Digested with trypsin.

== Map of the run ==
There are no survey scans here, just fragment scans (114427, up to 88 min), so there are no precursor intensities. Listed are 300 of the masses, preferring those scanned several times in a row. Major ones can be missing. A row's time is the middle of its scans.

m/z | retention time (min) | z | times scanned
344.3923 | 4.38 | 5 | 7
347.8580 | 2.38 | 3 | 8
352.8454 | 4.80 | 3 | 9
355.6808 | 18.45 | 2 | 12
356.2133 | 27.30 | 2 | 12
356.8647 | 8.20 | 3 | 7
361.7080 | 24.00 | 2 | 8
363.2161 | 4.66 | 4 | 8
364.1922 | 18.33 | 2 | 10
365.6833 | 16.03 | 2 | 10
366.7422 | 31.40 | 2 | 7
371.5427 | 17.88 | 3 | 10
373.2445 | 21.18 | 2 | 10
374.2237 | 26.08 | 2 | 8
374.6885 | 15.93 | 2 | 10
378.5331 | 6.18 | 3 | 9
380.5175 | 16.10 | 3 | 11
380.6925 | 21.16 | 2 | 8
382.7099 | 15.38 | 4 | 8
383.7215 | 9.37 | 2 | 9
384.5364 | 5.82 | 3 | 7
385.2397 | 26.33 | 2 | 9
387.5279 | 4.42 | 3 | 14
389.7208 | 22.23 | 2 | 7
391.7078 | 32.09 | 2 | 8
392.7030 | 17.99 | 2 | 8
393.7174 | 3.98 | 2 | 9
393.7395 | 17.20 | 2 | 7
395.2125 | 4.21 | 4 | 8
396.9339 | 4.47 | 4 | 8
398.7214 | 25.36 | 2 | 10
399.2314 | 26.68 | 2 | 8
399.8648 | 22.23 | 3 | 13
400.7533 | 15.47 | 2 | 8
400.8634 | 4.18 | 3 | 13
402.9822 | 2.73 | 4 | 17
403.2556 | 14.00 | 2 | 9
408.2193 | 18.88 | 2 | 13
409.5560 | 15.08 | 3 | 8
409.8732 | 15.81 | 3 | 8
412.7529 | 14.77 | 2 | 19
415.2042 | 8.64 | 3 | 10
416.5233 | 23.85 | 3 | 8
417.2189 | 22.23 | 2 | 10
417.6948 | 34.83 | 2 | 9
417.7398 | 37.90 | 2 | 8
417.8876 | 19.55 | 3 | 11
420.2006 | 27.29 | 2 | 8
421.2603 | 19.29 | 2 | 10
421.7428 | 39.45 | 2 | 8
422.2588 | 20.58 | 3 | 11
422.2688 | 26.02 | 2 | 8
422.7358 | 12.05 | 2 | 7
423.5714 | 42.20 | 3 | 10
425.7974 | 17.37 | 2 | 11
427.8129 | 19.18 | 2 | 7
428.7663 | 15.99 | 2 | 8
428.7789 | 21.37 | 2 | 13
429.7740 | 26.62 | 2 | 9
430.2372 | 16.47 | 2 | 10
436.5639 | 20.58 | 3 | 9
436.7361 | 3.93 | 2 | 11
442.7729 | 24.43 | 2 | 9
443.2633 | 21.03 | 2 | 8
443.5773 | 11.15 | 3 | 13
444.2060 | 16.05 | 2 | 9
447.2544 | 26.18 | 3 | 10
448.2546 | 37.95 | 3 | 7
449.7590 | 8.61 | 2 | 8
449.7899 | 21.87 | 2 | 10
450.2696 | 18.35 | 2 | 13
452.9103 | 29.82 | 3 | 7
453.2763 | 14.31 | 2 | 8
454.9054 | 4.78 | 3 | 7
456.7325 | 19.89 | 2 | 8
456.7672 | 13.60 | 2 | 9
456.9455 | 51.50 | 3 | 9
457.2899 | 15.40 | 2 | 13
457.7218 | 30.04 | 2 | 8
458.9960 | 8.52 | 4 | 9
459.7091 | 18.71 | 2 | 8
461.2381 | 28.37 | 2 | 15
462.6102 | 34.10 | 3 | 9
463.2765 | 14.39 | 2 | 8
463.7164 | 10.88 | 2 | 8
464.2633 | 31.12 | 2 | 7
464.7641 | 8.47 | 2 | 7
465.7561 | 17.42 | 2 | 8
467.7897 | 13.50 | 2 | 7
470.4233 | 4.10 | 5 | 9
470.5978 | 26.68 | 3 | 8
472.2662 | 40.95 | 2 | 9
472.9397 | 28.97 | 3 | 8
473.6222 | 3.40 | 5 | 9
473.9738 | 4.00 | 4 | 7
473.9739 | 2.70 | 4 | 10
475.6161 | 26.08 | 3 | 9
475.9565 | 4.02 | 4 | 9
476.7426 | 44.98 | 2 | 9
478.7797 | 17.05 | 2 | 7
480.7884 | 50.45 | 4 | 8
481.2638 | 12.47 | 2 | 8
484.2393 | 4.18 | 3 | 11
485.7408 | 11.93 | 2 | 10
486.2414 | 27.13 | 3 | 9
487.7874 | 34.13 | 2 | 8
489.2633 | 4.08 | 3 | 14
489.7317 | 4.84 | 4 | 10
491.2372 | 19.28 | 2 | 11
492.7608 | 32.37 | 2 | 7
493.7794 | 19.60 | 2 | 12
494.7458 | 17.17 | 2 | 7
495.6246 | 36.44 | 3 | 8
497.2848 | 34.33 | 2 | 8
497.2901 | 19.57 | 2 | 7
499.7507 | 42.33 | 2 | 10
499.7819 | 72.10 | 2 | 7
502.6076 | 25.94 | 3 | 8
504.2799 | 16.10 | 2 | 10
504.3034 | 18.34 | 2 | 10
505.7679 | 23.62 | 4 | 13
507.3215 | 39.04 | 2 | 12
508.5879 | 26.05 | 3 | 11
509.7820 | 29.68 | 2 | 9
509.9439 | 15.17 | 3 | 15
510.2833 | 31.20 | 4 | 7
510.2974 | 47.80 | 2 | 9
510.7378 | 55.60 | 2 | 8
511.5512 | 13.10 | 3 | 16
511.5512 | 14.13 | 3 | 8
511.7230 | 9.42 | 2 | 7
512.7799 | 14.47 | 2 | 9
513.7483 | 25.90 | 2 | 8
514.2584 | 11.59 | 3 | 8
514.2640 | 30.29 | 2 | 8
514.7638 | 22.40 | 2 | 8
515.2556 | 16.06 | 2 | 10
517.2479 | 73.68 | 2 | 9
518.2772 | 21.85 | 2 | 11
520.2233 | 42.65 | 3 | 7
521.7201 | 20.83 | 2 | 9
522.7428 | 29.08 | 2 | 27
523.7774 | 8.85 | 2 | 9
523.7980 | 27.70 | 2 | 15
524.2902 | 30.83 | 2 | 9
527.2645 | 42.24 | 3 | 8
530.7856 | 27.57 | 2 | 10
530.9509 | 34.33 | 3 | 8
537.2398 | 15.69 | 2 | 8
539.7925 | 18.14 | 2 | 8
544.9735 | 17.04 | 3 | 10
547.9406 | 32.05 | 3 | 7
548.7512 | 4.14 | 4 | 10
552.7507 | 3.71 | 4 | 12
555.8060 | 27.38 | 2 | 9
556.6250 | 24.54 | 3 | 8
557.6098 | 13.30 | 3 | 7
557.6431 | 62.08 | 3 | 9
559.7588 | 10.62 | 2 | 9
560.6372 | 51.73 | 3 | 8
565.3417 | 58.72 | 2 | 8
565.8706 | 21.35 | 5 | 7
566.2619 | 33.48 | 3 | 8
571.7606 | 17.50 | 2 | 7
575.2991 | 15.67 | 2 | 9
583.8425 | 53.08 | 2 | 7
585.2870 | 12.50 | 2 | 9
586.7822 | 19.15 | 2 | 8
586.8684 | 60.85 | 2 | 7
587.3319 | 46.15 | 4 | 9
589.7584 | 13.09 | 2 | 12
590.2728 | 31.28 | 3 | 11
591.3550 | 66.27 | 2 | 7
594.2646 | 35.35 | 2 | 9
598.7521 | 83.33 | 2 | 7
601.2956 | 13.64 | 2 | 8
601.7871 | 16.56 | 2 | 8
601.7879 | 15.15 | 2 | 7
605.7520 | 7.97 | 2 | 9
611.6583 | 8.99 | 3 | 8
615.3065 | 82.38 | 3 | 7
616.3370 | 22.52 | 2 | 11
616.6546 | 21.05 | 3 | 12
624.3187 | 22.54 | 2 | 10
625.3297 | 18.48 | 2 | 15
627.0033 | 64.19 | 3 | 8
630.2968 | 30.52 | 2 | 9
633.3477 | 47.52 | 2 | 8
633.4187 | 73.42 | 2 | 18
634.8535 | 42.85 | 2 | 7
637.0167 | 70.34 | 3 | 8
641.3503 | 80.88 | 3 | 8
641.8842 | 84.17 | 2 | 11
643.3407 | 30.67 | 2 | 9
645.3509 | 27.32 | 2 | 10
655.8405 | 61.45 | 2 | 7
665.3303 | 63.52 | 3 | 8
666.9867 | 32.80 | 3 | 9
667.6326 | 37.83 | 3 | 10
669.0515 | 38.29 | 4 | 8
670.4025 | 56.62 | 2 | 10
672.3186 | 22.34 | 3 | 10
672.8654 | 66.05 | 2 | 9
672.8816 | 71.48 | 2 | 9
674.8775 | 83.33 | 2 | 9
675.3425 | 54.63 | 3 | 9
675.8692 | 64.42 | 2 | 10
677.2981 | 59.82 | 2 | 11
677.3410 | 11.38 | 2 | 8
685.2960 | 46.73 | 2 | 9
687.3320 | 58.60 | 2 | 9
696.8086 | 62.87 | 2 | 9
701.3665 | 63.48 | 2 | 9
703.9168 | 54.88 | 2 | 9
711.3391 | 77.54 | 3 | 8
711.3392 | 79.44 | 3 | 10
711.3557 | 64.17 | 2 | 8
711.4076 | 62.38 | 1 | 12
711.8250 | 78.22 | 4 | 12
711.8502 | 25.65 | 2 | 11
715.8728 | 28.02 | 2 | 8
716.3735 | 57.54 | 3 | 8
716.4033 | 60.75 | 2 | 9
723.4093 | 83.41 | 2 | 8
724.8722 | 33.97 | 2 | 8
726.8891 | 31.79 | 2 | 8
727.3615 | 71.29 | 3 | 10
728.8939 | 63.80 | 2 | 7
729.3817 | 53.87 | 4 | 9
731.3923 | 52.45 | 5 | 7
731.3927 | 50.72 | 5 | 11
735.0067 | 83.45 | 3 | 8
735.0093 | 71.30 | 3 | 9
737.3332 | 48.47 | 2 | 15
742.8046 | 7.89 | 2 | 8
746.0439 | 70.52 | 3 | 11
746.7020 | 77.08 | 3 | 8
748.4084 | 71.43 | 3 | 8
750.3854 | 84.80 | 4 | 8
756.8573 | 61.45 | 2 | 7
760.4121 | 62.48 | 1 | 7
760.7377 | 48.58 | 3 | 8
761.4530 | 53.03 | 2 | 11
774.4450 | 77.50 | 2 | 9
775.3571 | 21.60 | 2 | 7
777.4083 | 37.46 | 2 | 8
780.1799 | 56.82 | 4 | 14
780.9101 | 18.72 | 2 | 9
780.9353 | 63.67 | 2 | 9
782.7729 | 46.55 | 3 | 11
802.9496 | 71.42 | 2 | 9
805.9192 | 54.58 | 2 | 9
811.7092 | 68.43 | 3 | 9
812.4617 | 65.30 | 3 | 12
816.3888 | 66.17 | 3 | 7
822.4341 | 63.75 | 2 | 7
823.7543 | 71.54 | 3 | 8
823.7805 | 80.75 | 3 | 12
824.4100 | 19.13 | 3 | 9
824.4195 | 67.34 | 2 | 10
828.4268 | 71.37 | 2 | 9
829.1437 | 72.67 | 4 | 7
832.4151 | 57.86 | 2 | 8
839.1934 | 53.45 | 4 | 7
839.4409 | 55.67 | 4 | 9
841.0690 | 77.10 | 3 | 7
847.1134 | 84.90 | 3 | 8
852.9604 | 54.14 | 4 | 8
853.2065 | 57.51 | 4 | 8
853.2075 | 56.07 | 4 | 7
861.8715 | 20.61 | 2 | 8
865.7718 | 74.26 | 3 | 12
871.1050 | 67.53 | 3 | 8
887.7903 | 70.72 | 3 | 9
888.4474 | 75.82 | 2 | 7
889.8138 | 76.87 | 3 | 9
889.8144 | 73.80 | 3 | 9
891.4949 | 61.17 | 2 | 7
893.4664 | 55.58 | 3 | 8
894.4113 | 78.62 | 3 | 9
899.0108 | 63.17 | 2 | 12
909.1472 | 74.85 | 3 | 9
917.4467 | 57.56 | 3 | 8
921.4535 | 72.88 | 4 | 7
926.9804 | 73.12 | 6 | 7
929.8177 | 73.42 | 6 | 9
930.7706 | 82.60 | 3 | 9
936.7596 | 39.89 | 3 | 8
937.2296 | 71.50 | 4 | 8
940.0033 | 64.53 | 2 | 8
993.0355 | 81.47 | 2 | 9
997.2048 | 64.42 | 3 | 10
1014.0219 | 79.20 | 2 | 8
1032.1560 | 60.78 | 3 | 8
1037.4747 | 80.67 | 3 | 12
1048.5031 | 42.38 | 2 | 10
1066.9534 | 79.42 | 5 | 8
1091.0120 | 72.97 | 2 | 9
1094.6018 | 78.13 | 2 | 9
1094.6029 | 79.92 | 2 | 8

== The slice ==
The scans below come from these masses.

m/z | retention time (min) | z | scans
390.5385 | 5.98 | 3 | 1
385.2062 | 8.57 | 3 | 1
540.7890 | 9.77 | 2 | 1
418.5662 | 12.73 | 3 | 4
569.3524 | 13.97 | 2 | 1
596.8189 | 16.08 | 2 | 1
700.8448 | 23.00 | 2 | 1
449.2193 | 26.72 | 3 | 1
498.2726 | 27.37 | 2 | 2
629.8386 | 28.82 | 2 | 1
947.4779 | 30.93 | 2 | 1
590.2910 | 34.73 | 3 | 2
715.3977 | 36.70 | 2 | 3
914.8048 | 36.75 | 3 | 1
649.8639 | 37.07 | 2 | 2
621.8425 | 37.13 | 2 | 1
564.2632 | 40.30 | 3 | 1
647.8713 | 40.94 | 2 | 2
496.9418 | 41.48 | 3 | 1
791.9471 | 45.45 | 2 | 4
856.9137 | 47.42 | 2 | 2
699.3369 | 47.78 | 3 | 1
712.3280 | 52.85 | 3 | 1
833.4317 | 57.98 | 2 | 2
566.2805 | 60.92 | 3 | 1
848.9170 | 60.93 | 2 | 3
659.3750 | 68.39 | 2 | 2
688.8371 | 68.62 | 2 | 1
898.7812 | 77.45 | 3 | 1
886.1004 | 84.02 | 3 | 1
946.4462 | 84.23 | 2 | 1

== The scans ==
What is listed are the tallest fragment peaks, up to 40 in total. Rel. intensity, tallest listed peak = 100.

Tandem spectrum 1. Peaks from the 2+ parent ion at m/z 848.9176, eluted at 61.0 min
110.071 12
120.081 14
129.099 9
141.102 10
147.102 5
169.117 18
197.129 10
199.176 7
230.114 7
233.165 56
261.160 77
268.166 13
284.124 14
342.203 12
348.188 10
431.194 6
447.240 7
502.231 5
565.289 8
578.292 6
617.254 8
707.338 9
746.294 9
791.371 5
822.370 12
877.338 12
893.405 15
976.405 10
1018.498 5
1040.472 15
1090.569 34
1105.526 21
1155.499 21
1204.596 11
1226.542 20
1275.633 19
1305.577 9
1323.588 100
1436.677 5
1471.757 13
Plausible peptides:
  IFIPADFADEMVSNK, very strong, 99%
Assignments:
120.081  F immonium
233.165  a2
261.160  b2
284.124  int. PAD
348.188  y3
431.194  int. PADF
502.231  int. PADFA
578.292  y5
617.254  int. PADFAD
707.338  y6
822.370  y7
893.405  y8
1040.472  y9
1155.499  y10
1226.542  y11
1305.577  y12-H2O
1323.588  y12
1436.677  b13

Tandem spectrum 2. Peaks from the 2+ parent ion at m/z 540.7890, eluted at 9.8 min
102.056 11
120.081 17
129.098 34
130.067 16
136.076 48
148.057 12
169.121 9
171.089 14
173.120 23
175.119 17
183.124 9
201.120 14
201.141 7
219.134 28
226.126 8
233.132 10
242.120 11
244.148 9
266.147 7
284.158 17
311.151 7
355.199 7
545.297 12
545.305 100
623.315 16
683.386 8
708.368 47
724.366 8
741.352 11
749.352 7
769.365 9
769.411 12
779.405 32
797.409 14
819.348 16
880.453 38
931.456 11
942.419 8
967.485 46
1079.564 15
Plausible peptides:
  ISTAYPSVSR, very strong, 99%
Assignments:
136.076  Y immonium
175.119  y1
284.158  b3-H2O
355.199  b4-H2O
545.305  y5
708.368  y6
779.405  y7
880.453  y8
967.485  y9

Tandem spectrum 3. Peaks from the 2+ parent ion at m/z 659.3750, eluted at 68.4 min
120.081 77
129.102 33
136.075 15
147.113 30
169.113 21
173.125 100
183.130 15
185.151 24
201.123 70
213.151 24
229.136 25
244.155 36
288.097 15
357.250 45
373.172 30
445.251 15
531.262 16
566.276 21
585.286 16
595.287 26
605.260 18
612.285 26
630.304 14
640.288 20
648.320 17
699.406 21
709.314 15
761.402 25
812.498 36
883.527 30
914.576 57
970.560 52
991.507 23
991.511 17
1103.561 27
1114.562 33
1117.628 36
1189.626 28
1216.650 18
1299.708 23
Plausible peptides:
  SLFSALDNLPIK, very strong, 99%
Assignments:
120.081  F immonium
129.102  y1-H2O
147.113  y1
201.123  b2
357.250  y3
699.406  y6
812.498  y7
883.527  y8
970.560  y9
1117.628  y10

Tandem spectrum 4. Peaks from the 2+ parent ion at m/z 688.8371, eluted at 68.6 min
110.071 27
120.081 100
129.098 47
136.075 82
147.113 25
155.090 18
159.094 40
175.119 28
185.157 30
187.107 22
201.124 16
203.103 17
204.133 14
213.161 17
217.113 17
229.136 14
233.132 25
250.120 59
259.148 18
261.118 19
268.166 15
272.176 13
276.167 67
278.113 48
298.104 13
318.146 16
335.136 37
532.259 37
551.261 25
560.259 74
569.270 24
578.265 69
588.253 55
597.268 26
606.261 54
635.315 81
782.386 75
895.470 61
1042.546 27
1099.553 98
Plausible peptides:
  NYGFLFPFDTR, very strong, 99%
Assignments:
120.081  F immonium
136.075  Y immonium
175.119  y1
250.120  a2
276.167  y2
278.113  b2
335.136  b3
578.265  b5-NH3
635.315  y5
782.386  y6
895.470  y7
1042.546  y8
1099.553  y9

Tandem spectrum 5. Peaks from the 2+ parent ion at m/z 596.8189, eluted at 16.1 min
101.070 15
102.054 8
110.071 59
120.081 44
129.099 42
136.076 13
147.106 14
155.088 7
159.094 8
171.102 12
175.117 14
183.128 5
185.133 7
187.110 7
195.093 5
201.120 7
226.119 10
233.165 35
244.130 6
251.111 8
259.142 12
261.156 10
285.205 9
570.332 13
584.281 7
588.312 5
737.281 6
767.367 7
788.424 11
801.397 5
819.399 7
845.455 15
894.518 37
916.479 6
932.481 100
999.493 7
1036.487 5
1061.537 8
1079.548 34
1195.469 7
Plausible peptides:
  IFSGNRPTTSI, very strong, 99%
Assignments:
120.081  F immonium
201.120  y2-H2O
233.165  a2
261.156  b2
588.312  p-NH3++
788.424  y7
845.455  y8
932.481  y9
1061.537  b10
1079.548  y10

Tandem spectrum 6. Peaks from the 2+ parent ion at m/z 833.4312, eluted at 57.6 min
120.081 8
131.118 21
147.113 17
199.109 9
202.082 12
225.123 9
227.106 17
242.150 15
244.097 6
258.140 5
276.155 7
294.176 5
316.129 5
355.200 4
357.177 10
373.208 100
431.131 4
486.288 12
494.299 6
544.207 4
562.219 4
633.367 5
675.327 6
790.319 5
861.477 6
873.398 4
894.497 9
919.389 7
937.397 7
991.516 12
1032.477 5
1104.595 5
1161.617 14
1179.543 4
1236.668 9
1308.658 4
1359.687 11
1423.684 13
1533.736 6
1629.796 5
Plausible peptides:
  NSNIN[Deamidated]NLTEAVSLFK with an M+1 precursor, weak, 55%
  NSNINN[Deamidated]LTEAVSLFK with an M+1 precursor, very weak, 15%
  none of these, very weak, 30%
Assignments (best match):
120.081  F immonium
147.113  y1
202.082  b2
294.176  y2
316.129  b3
494.299  y4
894.497  y8
1104.595  y10-NH3
1236.668  y11

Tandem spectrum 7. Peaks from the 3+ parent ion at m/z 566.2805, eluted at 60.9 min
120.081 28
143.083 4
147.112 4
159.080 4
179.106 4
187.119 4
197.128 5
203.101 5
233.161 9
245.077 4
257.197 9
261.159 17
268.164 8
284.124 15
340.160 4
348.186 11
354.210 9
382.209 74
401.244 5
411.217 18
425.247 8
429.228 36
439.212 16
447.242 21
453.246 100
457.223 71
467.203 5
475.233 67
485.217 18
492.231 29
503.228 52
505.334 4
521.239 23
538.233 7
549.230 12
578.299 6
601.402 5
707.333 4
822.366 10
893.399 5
The same neutral mass as scan 1, at another charge and at about the same time. Recurring here: that scan's b2, y3, y5, y6, y7 and y8.
Plausible peptides:
  IFIPADFADEMVSNK, strong, 90%
Assignments:
120.081  F immonium
147.112  y1
233.161  a2
261.159  b2
348.186  y3
578.299  y5
707.333  y6
822.366  y7
893.399  y8

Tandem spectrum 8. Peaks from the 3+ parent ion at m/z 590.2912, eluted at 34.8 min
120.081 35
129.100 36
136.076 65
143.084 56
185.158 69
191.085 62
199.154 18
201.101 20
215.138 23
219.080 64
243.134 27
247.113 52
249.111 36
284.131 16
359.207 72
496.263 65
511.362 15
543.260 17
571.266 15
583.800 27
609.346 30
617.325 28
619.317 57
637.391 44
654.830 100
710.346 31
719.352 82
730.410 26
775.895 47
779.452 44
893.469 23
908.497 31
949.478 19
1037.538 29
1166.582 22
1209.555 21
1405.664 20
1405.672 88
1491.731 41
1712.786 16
Plausible peptides:
  SMIEAAEEEGLIHPSR, strong, 90%
  SMIEAAEEEGIIHPSR, very weak, 10%
The sequence fits with Ile and with Leu.
Assignments (best match):
191.085  a2
215.138  int. IE-CO
219.080  b2
243.134  int. IE
359.207  y3
496.263  y4
583.800  y10++
609.346  y5
619.317  y11++
654.830  y12++
710.346  y13-H2O++
719.352  y13++
775.895  y14++
779.452  y7
908.497  y8
1037.538  y9
1166.582  y10

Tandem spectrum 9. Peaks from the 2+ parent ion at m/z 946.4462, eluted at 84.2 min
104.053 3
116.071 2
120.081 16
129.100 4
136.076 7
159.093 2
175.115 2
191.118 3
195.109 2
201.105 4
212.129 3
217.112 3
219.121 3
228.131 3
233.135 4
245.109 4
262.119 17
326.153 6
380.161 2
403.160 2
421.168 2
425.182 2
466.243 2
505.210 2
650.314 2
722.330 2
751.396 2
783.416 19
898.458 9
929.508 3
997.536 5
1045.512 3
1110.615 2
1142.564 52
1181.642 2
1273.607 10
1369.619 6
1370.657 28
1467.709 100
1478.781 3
Plausible peptides:
  FNYPPMPFDGFLFGSR, very strong, 99%
Assignments:
104.053  M immonium
120.081  F immonium
136.076  Y immonium
262.119  b2
326.153  int. PPM
425.182  b3
466.243  y4
505.210  b4-NH3
783.416  y7
1045.512  y9
1142.564  y10
1273.607  y11
1370.657  y12
1467.709  y13

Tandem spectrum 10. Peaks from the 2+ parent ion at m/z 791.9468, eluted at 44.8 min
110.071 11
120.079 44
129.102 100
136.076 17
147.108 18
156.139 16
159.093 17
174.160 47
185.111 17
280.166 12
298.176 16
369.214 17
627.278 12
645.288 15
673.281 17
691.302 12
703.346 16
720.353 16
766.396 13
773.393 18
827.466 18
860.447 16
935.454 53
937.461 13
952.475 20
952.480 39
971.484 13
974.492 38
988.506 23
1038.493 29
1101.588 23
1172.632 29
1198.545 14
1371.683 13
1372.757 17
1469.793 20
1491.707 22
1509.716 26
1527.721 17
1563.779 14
Plausible peptides:
  IPSIAIQNDGSILGGK, strong, 90%
Assignments:
129.102  y1-H2O
280.166  b3-H2O
298.176  b3
860.447  y9
971.484  y10-NH3
988.506  y10
1101.588  y11
1172.632  y12
1469.793  y15

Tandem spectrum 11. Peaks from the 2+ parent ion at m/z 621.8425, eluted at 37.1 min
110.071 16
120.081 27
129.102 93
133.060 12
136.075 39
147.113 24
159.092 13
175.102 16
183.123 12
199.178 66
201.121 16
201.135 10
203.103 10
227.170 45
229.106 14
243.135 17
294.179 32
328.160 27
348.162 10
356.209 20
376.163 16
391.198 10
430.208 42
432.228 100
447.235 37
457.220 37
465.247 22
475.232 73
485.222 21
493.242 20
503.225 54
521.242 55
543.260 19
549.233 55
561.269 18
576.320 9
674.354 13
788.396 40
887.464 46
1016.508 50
Plausible peptides:
  ILEVNIEPGMK, very strong, 99%
Assignments:
129.102  y1-H2O
147.113  y1
199.178  a2
432.228  y4
543.260  y5-H2O
561.269  y5
674.354  y6
788.396  y7
887.464  y8
1016.508  y9

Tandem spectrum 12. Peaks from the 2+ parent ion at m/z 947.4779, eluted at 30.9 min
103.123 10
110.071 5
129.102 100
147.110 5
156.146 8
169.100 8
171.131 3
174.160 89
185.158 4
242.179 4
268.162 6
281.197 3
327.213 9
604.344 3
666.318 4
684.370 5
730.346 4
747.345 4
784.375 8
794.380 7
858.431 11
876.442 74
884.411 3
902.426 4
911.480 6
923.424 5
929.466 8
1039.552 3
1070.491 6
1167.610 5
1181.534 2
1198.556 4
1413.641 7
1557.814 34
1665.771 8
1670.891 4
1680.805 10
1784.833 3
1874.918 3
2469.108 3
Plausible peptides:
  IVPAVSQQFEGAGNSNFK with an M+1 precursor, strong, 90%
Assignments:
129.102  y1-H2O
666.318  y6
794.380  y8
923.424  y9
1070.491  y10
1181.534  y11-NH3
1198.556  y11
1413.641  y13
1680.805  y16

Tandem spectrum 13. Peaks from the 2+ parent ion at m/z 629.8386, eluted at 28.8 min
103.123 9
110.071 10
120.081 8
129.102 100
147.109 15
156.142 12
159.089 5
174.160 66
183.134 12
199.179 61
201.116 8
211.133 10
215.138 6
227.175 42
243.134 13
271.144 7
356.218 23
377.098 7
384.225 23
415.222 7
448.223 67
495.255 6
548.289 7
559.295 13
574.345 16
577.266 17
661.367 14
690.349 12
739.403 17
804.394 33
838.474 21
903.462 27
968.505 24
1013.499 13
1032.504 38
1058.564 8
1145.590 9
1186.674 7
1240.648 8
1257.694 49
Relative to scan 11, the neutral mass is about 15.99 Da heavier. Moved by the same mass: scan 11's y4 to 448.223, y5 to 577.266, y6 to 690.349, y7 to 804.394, y8 to 903.462.
Plausible peptides:
  ILEVNIEPGM[Oxidation]K, very strong, 99%
Assignments:
129.102  y1-H2O
199.179  a2
227.175  b2
356.218  b3
384.225  y4-CH4SO
448.223  y4
577.266  y5
690.349  y6
804.394  y7
903.462  y8
968.505  y9-CH4SO
1032.504  y9
1145.590  y10

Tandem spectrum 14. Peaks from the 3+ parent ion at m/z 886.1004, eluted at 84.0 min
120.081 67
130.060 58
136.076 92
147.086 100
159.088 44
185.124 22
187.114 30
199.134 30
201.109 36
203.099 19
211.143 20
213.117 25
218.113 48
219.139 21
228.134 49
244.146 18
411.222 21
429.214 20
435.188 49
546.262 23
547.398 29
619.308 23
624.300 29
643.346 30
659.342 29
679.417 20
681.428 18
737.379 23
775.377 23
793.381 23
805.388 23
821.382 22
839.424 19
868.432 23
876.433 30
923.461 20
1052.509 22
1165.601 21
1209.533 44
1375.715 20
Plausible peptides: none found

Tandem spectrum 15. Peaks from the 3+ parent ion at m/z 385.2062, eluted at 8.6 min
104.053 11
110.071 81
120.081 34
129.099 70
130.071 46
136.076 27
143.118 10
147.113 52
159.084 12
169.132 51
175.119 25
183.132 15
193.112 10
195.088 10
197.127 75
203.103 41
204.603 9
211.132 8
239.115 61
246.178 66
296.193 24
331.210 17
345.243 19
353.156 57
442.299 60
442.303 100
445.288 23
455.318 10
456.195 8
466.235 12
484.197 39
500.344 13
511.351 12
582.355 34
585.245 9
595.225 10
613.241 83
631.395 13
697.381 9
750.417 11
Plausible peptides:
  THNMEVPVVK, very strong, 99%
Assignments:
104.053  M immonium
110.071  H immonium
147.113  y1
169.132  int. VP-CO
197.127  int. VP
239.115  b2
246.178  y2
353.156  b3
442.303  y4
484.197  b4
585.245  a5
595.225  b5-H2O
613.241  b5

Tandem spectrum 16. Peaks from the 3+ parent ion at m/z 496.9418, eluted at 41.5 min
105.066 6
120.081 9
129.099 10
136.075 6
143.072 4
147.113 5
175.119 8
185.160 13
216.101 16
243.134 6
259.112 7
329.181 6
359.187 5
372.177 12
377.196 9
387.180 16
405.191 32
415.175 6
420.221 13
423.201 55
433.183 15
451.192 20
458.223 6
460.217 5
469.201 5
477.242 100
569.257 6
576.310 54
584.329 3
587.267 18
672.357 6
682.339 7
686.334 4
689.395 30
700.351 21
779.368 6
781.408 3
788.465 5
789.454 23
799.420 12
Plausible peptides:
  SQIEEIVLVGGSTR with an M+1 precursor, very strong, 99%
Assignments:
175.119  y1
243.134  int. IE
329.181  b3
372.177  int. IEE
420.221  y4
458.223  b4
460.217  y5-NH3
477.242  y5
569.257  b5-H2O
576.310  y6
587.267  b5
672.357  a6
682.339  b6-H2O
689.395  y7
700.351  b6
781.408  b7-H2O
788.465  y8
799.420  b7

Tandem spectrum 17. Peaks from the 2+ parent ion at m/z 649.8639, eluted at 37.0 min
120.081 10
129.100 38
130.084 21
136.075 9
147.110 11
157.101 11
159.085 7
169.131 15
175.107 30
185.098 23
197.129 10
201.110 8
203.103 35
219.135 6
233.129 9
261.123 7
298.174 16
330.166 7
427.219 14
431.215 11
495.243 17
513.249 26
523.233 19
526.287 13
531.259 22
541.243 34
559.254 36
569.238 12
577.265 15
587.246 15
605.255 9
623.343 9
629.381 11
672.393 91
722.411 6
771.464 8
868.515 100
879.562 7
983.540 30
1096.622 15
Plausible peptides:
  TTLDPVPSELVK, very strong, 99%
Assignments:
130.084  y1-NH3
147.110  y1
175.107  a2
197.129  int. PV
203.103  b2
298.174  b3-H2O
330.166  int. TLD
427.219  int. TLDP
431.215  b4
526.287  int. PSELV
623.343  int. PVPSEL
672.393  y6
771.464  y7
868.515  y8
983.540  y9
1096.622  y10

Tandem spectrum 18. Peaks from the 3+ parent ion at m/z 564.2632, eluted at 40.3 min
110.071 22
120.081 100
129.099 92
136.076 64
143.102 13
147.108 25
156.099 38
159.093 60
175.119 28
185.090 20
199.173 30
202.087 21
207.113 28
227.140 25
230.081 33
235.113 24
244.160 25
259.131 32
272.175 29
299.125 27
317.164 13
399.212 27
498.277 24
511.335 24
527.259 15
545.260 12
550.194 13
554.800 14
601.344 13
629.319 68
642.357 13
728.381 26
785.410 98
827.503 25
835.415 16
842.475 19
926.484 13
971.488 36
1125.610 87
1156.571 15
Plausible peptides:
  NDSFAANWGVMVSHR, very strong, 99%
Assignments:
110.071  H immonium
120.081  F immonium
159.093  W immonium
175.119  y1
230.081  b2
399.212  y3
498.277  y4
629.319  y5
728.381  y6
785.410  y7
971.488  y8
1156.571  y10

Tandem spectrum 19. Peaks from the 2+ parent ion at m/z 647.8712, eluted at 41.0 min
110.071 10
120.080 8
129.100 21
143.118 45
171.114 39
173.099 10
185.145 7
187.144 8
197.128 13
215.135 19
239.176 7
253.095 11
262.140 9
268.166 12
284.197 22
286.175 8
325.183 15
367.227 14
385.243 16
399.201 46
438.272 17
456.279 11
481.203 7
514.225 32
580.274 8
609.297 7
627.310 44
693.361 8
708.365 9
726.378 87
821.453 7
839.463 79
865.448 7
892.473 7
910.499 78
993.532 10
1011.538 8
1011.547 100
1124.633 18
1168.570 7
Plausible peptides:
  GLLTAIVIDHDK, very strong, 99%
Assignments:
110.071  H immonium
143.118  a2
171.114  b2
253.095  int. DH
262.140  y2
268.166  int. LTA-H2O
284.197  b3
286.175  int. LTA
385.243  b4
399.201  y3
438.272  b5-H2O
456.279  b5
481.203  int. IDHD
514.225  y4
609.297  y5-H2O
627.310  y5
708.365  y6-H2O
726.378  y6
821.453  y7-H2O
839.463  y7
910.499  y8
993.532  y9-H2O
1011.547  y9
1124.633  y10

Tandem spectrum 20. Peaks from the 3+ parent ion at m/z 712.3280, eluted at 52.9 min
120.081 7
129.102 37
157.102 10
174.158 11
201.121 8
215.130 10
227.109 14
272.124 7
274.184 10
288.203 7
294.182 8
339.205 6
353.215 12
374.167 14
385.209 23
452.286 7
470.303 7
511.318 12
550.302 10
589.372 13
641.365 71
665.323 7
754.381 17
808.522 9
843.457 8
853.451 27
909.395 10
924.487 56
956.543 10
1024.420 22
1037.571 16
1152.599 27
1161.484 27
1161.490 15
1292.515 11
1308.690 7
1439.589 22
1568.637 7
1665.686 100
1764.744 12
Plausible peptides:
  GVITVPEFMHDEDDFEVR, very strong, 99%
Assignments:
120.081  F immonium
129.102  a2
201.121  int. TV
274.184  y2
353.215  b4-H2O
452.286  b5-H2O
470.303  b5
550.302  y4
665.323  y5
843.457  b8
909.395  y7
1024.420  y8
1161.484  y9
1292.515  y10
1439.589  y11
1568.637  y12
1665.686  y13
1764.744  y14

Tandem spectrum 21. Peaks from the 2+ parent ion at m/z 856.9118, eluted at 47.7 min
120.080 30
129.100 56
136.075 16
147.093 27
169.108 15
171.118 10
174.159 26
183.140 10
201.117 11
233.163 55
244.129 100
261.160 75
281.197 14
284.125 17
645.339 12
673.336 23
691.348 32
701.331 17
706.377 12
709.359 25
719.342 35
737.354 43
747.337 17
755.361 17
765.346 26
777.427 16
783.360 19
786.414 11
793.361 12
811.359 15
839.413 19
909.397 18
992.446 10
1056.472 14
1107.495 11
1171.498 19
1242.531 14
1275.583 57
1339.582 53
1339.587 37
Compared with scan 1, the neutral mass is about 15.99 Da heavier. The peaks in common include scan 1's b2. Shifted by that mass: scan 1's y8 to 909.397, y9 to 1056.472, y10 to 1171.498, y11 to 1242.531, y12 to 1339.582.
Plausible peptides:
  IFIPADFADEM[Oxidation]VSNK, strong, 90%
Assignments:
120.080  F immonium
233.163  a2
244.129  y2-NH3
261.160  b2
284.125  int. PAD
786.414  b7-H2O
909.397  y8
1056.472  y9
1107.495  y10-CH4SO
1171.498  y10
1242.531  y11
1275.583  y12-CH4SO
1339.582  y12

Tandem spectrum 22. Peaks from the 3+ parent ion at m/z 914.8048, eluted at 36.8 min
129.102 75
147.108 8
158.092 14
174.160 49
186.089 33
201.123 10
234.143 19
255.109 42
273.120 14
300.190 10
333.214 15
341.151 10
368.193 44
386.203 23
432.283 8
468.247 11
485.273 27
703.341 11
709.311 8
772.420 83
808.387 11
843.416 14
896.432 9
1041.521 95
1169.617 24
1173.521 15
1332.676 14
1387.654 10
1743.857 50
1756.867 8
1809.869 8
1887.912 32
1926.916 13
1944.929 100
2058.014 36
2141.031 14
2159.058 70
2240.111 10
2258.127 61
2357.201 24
Plausible peptides:
  NASLVVTLGGSPENAYKPGDPNEVVSK, very strong, 99%
Assignments:
129.102  y1-H2O
158.092  a2
186.089  b2
201.123  int. SL
234.143  y2
255.109  b3-H2O
273.120  b3
300.190  int. SLV
333.214  y3
368.193  b4-H2O
386.203  b4
432.283  y4
468.247  b5-NH3
485.273  b5
703.341  int. PENAYK
772.420  y7
1041.521  y10
1169.617  y11
1332.676  y12
1743.857  y16
1887.912  y18
1926.916  y19-H2O
1944.929  y19
2058.014  y20
2159.058  y21
2240.111  y22-H2O
2258.127  y22
2357.201  y23

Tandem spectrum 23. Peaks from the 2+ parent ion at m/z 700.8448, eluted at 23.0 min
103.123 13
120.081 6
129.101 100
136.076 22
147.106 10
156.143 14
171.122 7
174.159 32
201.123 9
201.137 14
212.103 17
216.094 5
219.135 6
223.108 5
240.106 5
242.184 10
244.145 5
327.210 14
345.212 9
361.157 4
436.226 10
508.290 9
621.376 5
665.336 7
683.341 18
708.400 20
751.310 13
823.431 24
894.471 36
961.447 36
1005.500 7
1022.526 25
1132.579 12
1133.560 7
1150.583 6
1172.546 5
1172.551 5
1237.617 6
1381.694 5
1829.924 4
Plausible peptides:
  YSQQADSLYGLR, very strong, 99%
Assignments:
136.076  Y immonium
223.108  a2
508.290  y4
621.376  y5
708.400  y6
823.431  y7
894.471  y8
1005.500  y9-NH3
1022.526  y9
1132.579  y10-H2O
1133.560  y10-NH3
1150.583  y10
1237.617  y11

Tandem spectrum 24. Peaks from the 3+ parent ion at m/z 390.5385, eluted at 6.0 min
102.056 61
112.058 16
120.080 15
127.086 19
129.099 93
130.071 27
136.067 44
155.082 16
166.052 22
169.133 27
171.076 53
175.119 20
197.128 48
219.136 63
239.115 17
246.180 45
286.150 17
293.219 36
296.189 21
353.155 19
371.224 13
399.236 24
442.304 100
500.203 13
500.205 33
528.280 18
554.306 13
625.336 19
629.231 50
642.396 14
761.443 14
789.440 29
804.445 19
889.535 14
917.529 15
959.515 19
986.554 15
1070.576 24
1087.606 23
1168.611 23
Against scan 15, the neutral mass is about 16.00 Da heavier. Recurring here: scan 15's b2, b3, y2 and y4. Moved by the same mass: scan 15's b5 to 629.231.
Plausible peptides:
  THNM[Oxidation]EVPVVK, very strong, 99%
Assignments:
239.115  b2
246.180  y2
353.155  b3
442.304  y4
629.231  b5

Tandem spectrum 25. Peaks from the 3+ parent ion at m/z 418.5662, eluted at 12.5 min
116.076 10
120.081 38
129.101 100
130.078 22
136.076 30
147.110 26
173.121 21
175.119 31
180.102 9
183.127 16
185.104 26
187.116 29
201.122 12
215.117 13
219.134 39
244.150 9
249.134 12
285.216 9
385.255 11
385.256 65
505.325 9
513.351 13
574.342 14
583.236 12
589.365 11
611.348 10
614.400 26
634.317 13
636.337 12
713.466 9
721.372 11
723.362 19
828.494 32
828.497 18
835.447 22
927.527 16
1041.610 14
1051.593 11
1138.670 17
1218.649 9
Plausible peptides:
  DPNVDVTKPLR, very strong, 99%
Assignments:
175.119  y1
385.256  y3
513.351  y4
614.400  y5
713.466  y6
828.494  y7
1041.610  y9
1138.670  y10

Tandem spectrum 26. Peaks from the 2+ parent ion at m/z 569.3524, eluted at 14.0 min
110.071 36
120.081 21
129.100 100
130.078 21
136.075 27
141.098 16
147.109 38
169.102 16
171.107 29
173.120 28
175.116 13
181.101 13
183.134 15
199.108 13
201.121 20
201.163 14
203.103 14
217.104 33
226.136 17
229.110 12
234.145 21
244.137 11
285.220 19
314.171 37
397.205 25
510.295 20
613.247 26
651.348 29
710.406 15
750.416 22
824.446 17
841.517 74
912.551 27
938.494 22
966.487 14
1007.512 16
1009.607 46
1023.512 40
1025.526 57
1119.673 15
Plausible peptides:
  KPAPINLIGSK, strong, 90%
Assignments:
234.145  y2
841.517  y8
912.551  y9
1009.607  y10

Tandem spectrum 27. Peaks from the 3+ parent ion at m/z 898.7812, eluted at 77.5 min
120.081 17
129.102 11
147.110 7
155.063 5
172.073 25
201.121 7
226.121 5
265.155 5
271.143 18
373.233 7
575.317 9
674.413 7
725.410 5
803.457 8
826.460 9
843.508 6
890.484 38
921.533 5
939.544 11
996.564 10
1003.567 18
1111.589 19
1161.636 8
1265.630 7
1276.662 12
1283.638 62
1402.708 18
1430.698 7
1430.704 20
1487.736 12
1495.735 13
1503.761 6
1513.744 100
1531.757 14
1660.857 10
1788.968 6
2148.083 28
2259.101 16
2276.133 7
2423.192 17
Plausible peptides:
  GNVFQGMGDKPSSIDSAISEVSDLLK, strong, 90%
Assignments:
120.081  F immonium
129.102  y1-H2O
147.110  y1
172.073  b2
271.143  b3
674.413  y6
803.457  y7
890.484  y8
1003.567  y9
1161.636  y11
1265.630  b25-H2O++
1276.662  y12
1660.857  y16
1788.968  y17
2259.101  y22-H2O

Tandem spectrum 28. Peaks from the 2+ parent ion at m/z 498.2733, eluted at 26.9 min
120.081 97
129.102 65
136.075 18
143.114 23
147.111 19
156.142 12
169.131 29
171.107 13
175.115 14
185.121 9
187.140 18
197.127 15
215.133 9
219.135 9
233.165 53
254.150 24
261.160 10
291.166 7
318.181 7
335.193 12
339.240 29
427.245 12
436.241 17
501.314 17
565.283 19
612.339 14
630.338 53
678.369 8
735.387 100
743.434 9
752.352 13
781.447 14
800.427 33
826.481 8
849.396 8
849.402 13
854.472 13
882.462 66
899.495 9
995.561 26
Plausible peptides:
  IFGIETTSK, very strong, 99%
Assignments:
120.081  F immonium
129.102  y1-H2O
147.111  y1
233.165  a2
261.160  b2
318.181  b3
335.193  y3
436.241  y4
565.283  y5
678.369  y6
735.387  y7
882.462  y8

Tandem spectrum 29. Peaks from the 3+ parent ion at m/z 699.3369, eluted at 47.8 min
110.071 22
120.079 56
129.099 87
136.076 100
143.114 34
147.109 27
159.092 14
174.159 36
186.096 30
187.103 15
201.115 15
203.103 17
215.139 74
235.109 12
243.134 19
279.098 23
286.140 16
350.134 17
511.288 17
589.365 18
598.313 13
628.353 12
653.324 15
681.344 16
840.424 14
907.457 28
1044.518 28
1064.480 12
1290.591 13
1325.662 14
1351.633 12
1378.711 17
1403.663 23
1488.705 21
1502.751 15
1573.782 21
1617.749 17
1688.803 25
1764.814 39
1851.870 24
Plausible peptides:
  EIYDAVLDMHSTAMEQIK with an M+2 precursor, strong, 90%
Assignments:
110.071  H immonium
136.076  Y immonium
215.139  a2
243.134  b2
286.140  int. DAV
350.134  int. YDA
907.457  y8
1044.518  y9
1290.591  y11
1403.663  y12
1502.751  y13
1573.782  y14
1688.803  y15
1851.870  y16

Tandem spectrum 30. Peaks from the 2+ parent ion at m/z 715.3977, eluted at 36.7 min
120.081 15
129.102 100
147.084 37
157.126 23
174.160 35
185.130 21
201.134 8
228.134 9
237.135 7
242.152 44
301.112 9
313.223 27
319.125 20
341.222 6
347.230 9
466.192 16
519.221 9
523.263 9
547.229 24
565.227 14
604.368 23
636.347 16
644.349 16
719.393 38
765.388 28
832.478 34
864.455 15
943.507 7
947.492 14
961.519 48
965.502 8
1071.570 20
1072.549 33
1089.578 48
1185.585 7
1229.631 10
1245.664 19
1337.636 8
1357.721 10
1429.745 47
Plausible peptides:
  LAGVQEIDGSLTVK, very strong, 99%
Assignments:
129.102  y1-H2O
185.130  b2
228.134  int. AGV
242.152  b3
313.223  a4
341.222  b4
347.230  y3
604.368  y6
719.393  y7
832.478  y8
943.507  y9-H2O
961.519  y9
1071.570  y10-H2O
1072.549  y10-NH3
1089.578  y10
1245.664  y12

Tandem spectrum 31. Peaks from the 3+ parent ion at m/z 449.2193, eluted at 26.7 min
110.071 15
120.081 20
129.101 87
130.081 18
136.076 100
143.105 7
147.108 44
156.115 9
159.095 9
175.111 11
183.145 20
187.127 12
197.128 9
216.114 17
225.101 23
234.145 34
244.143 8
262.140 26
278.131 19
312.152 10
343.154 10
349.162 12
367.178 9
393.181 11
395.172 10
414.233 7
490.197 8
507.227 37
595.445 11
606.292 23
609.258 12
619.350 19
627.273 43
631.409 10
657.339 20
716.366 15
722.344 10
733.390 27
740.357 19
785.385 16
Plausible peptides:
  SHSLSDLVNMDK, very strong, 99%
Assignments:
110.071  H immonium
129.101  y1-H2O
225.101  b2
262.140  y2
393.181  y3
490.197  y4-NH3
507.227  y4
606.292  y5
609.258  b6-H2O
627.273  b6
722.344  b7-H2O
740.357  b7

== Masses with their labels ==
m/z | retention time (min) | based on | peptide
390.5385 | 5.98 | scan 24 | THNM[Oxidation]EVPVVK
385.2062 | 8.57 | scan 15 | THNMEVPVVK
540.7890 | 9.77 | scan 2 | ISTAYPSVSR
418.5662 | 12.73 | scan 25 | DPNVDVTKPLR
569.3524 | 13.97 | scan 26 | KPAPINLIGSK
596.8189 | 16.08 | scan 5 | IFSGNRPTTSI
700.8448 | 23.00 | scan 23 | YSQQADSLYGLR
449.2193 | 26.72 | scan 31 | SHSLSDLVNMDK
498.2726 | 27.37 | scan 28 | IFGIETTSK
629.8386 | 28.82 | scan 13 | ILEVNIEPGM[Oxidation]K
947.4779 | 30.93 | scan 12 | IVPAVSQQFEGAGNSNFK with an M+1 precursor
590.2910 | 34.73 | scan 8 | SMIEAAEEEGLIHPSR
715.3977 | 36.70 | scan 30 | LAGVQEIDGSLTVK
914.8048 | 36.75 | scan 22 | NASLVVTLGGSPENAYKPGDPNEVVSK
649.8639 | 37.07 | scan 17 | TTLDPVPSELVK
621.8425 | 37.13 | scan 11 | ILEVNIEPGMK
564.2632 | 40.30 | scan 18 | NDSFAANWGVMVSHR
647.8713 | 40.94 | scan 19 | GLLTAIVIDHDK
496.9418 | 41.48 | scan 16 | SQIEEIVLVGGSTR with an M+1 precursor
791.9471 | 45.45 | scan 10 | IPSIAIQNDGSILGGK
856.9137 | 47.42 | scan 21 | IFIPADFADEM[Oxidation]VSNK
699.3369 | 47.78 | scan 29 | EIYDAVLDMHSTAMEQIK with an M+2 precursor
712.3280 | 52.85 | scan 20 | GVITVPEFMHDEDDFEVR
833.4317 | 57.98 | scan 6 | NSNIN[Deamidated]NLTEAVSLFK with an M+1 precursor (uncertain)
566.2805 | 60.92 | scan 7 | IFIPADFADEMVSNK
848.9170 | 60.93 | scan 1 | IFIPADFADEMVSNK
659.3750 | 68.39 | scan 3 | SLFSALDNLPIK
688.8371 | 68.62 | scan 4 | NYGFLFPFDTR
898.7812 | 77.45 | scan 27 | GNVFQGMGDKPSSIDSAISEVSDLLK
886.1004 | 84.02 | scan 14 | unassigned
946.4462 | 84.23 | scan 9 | FNYPPMPFDGFLFGSR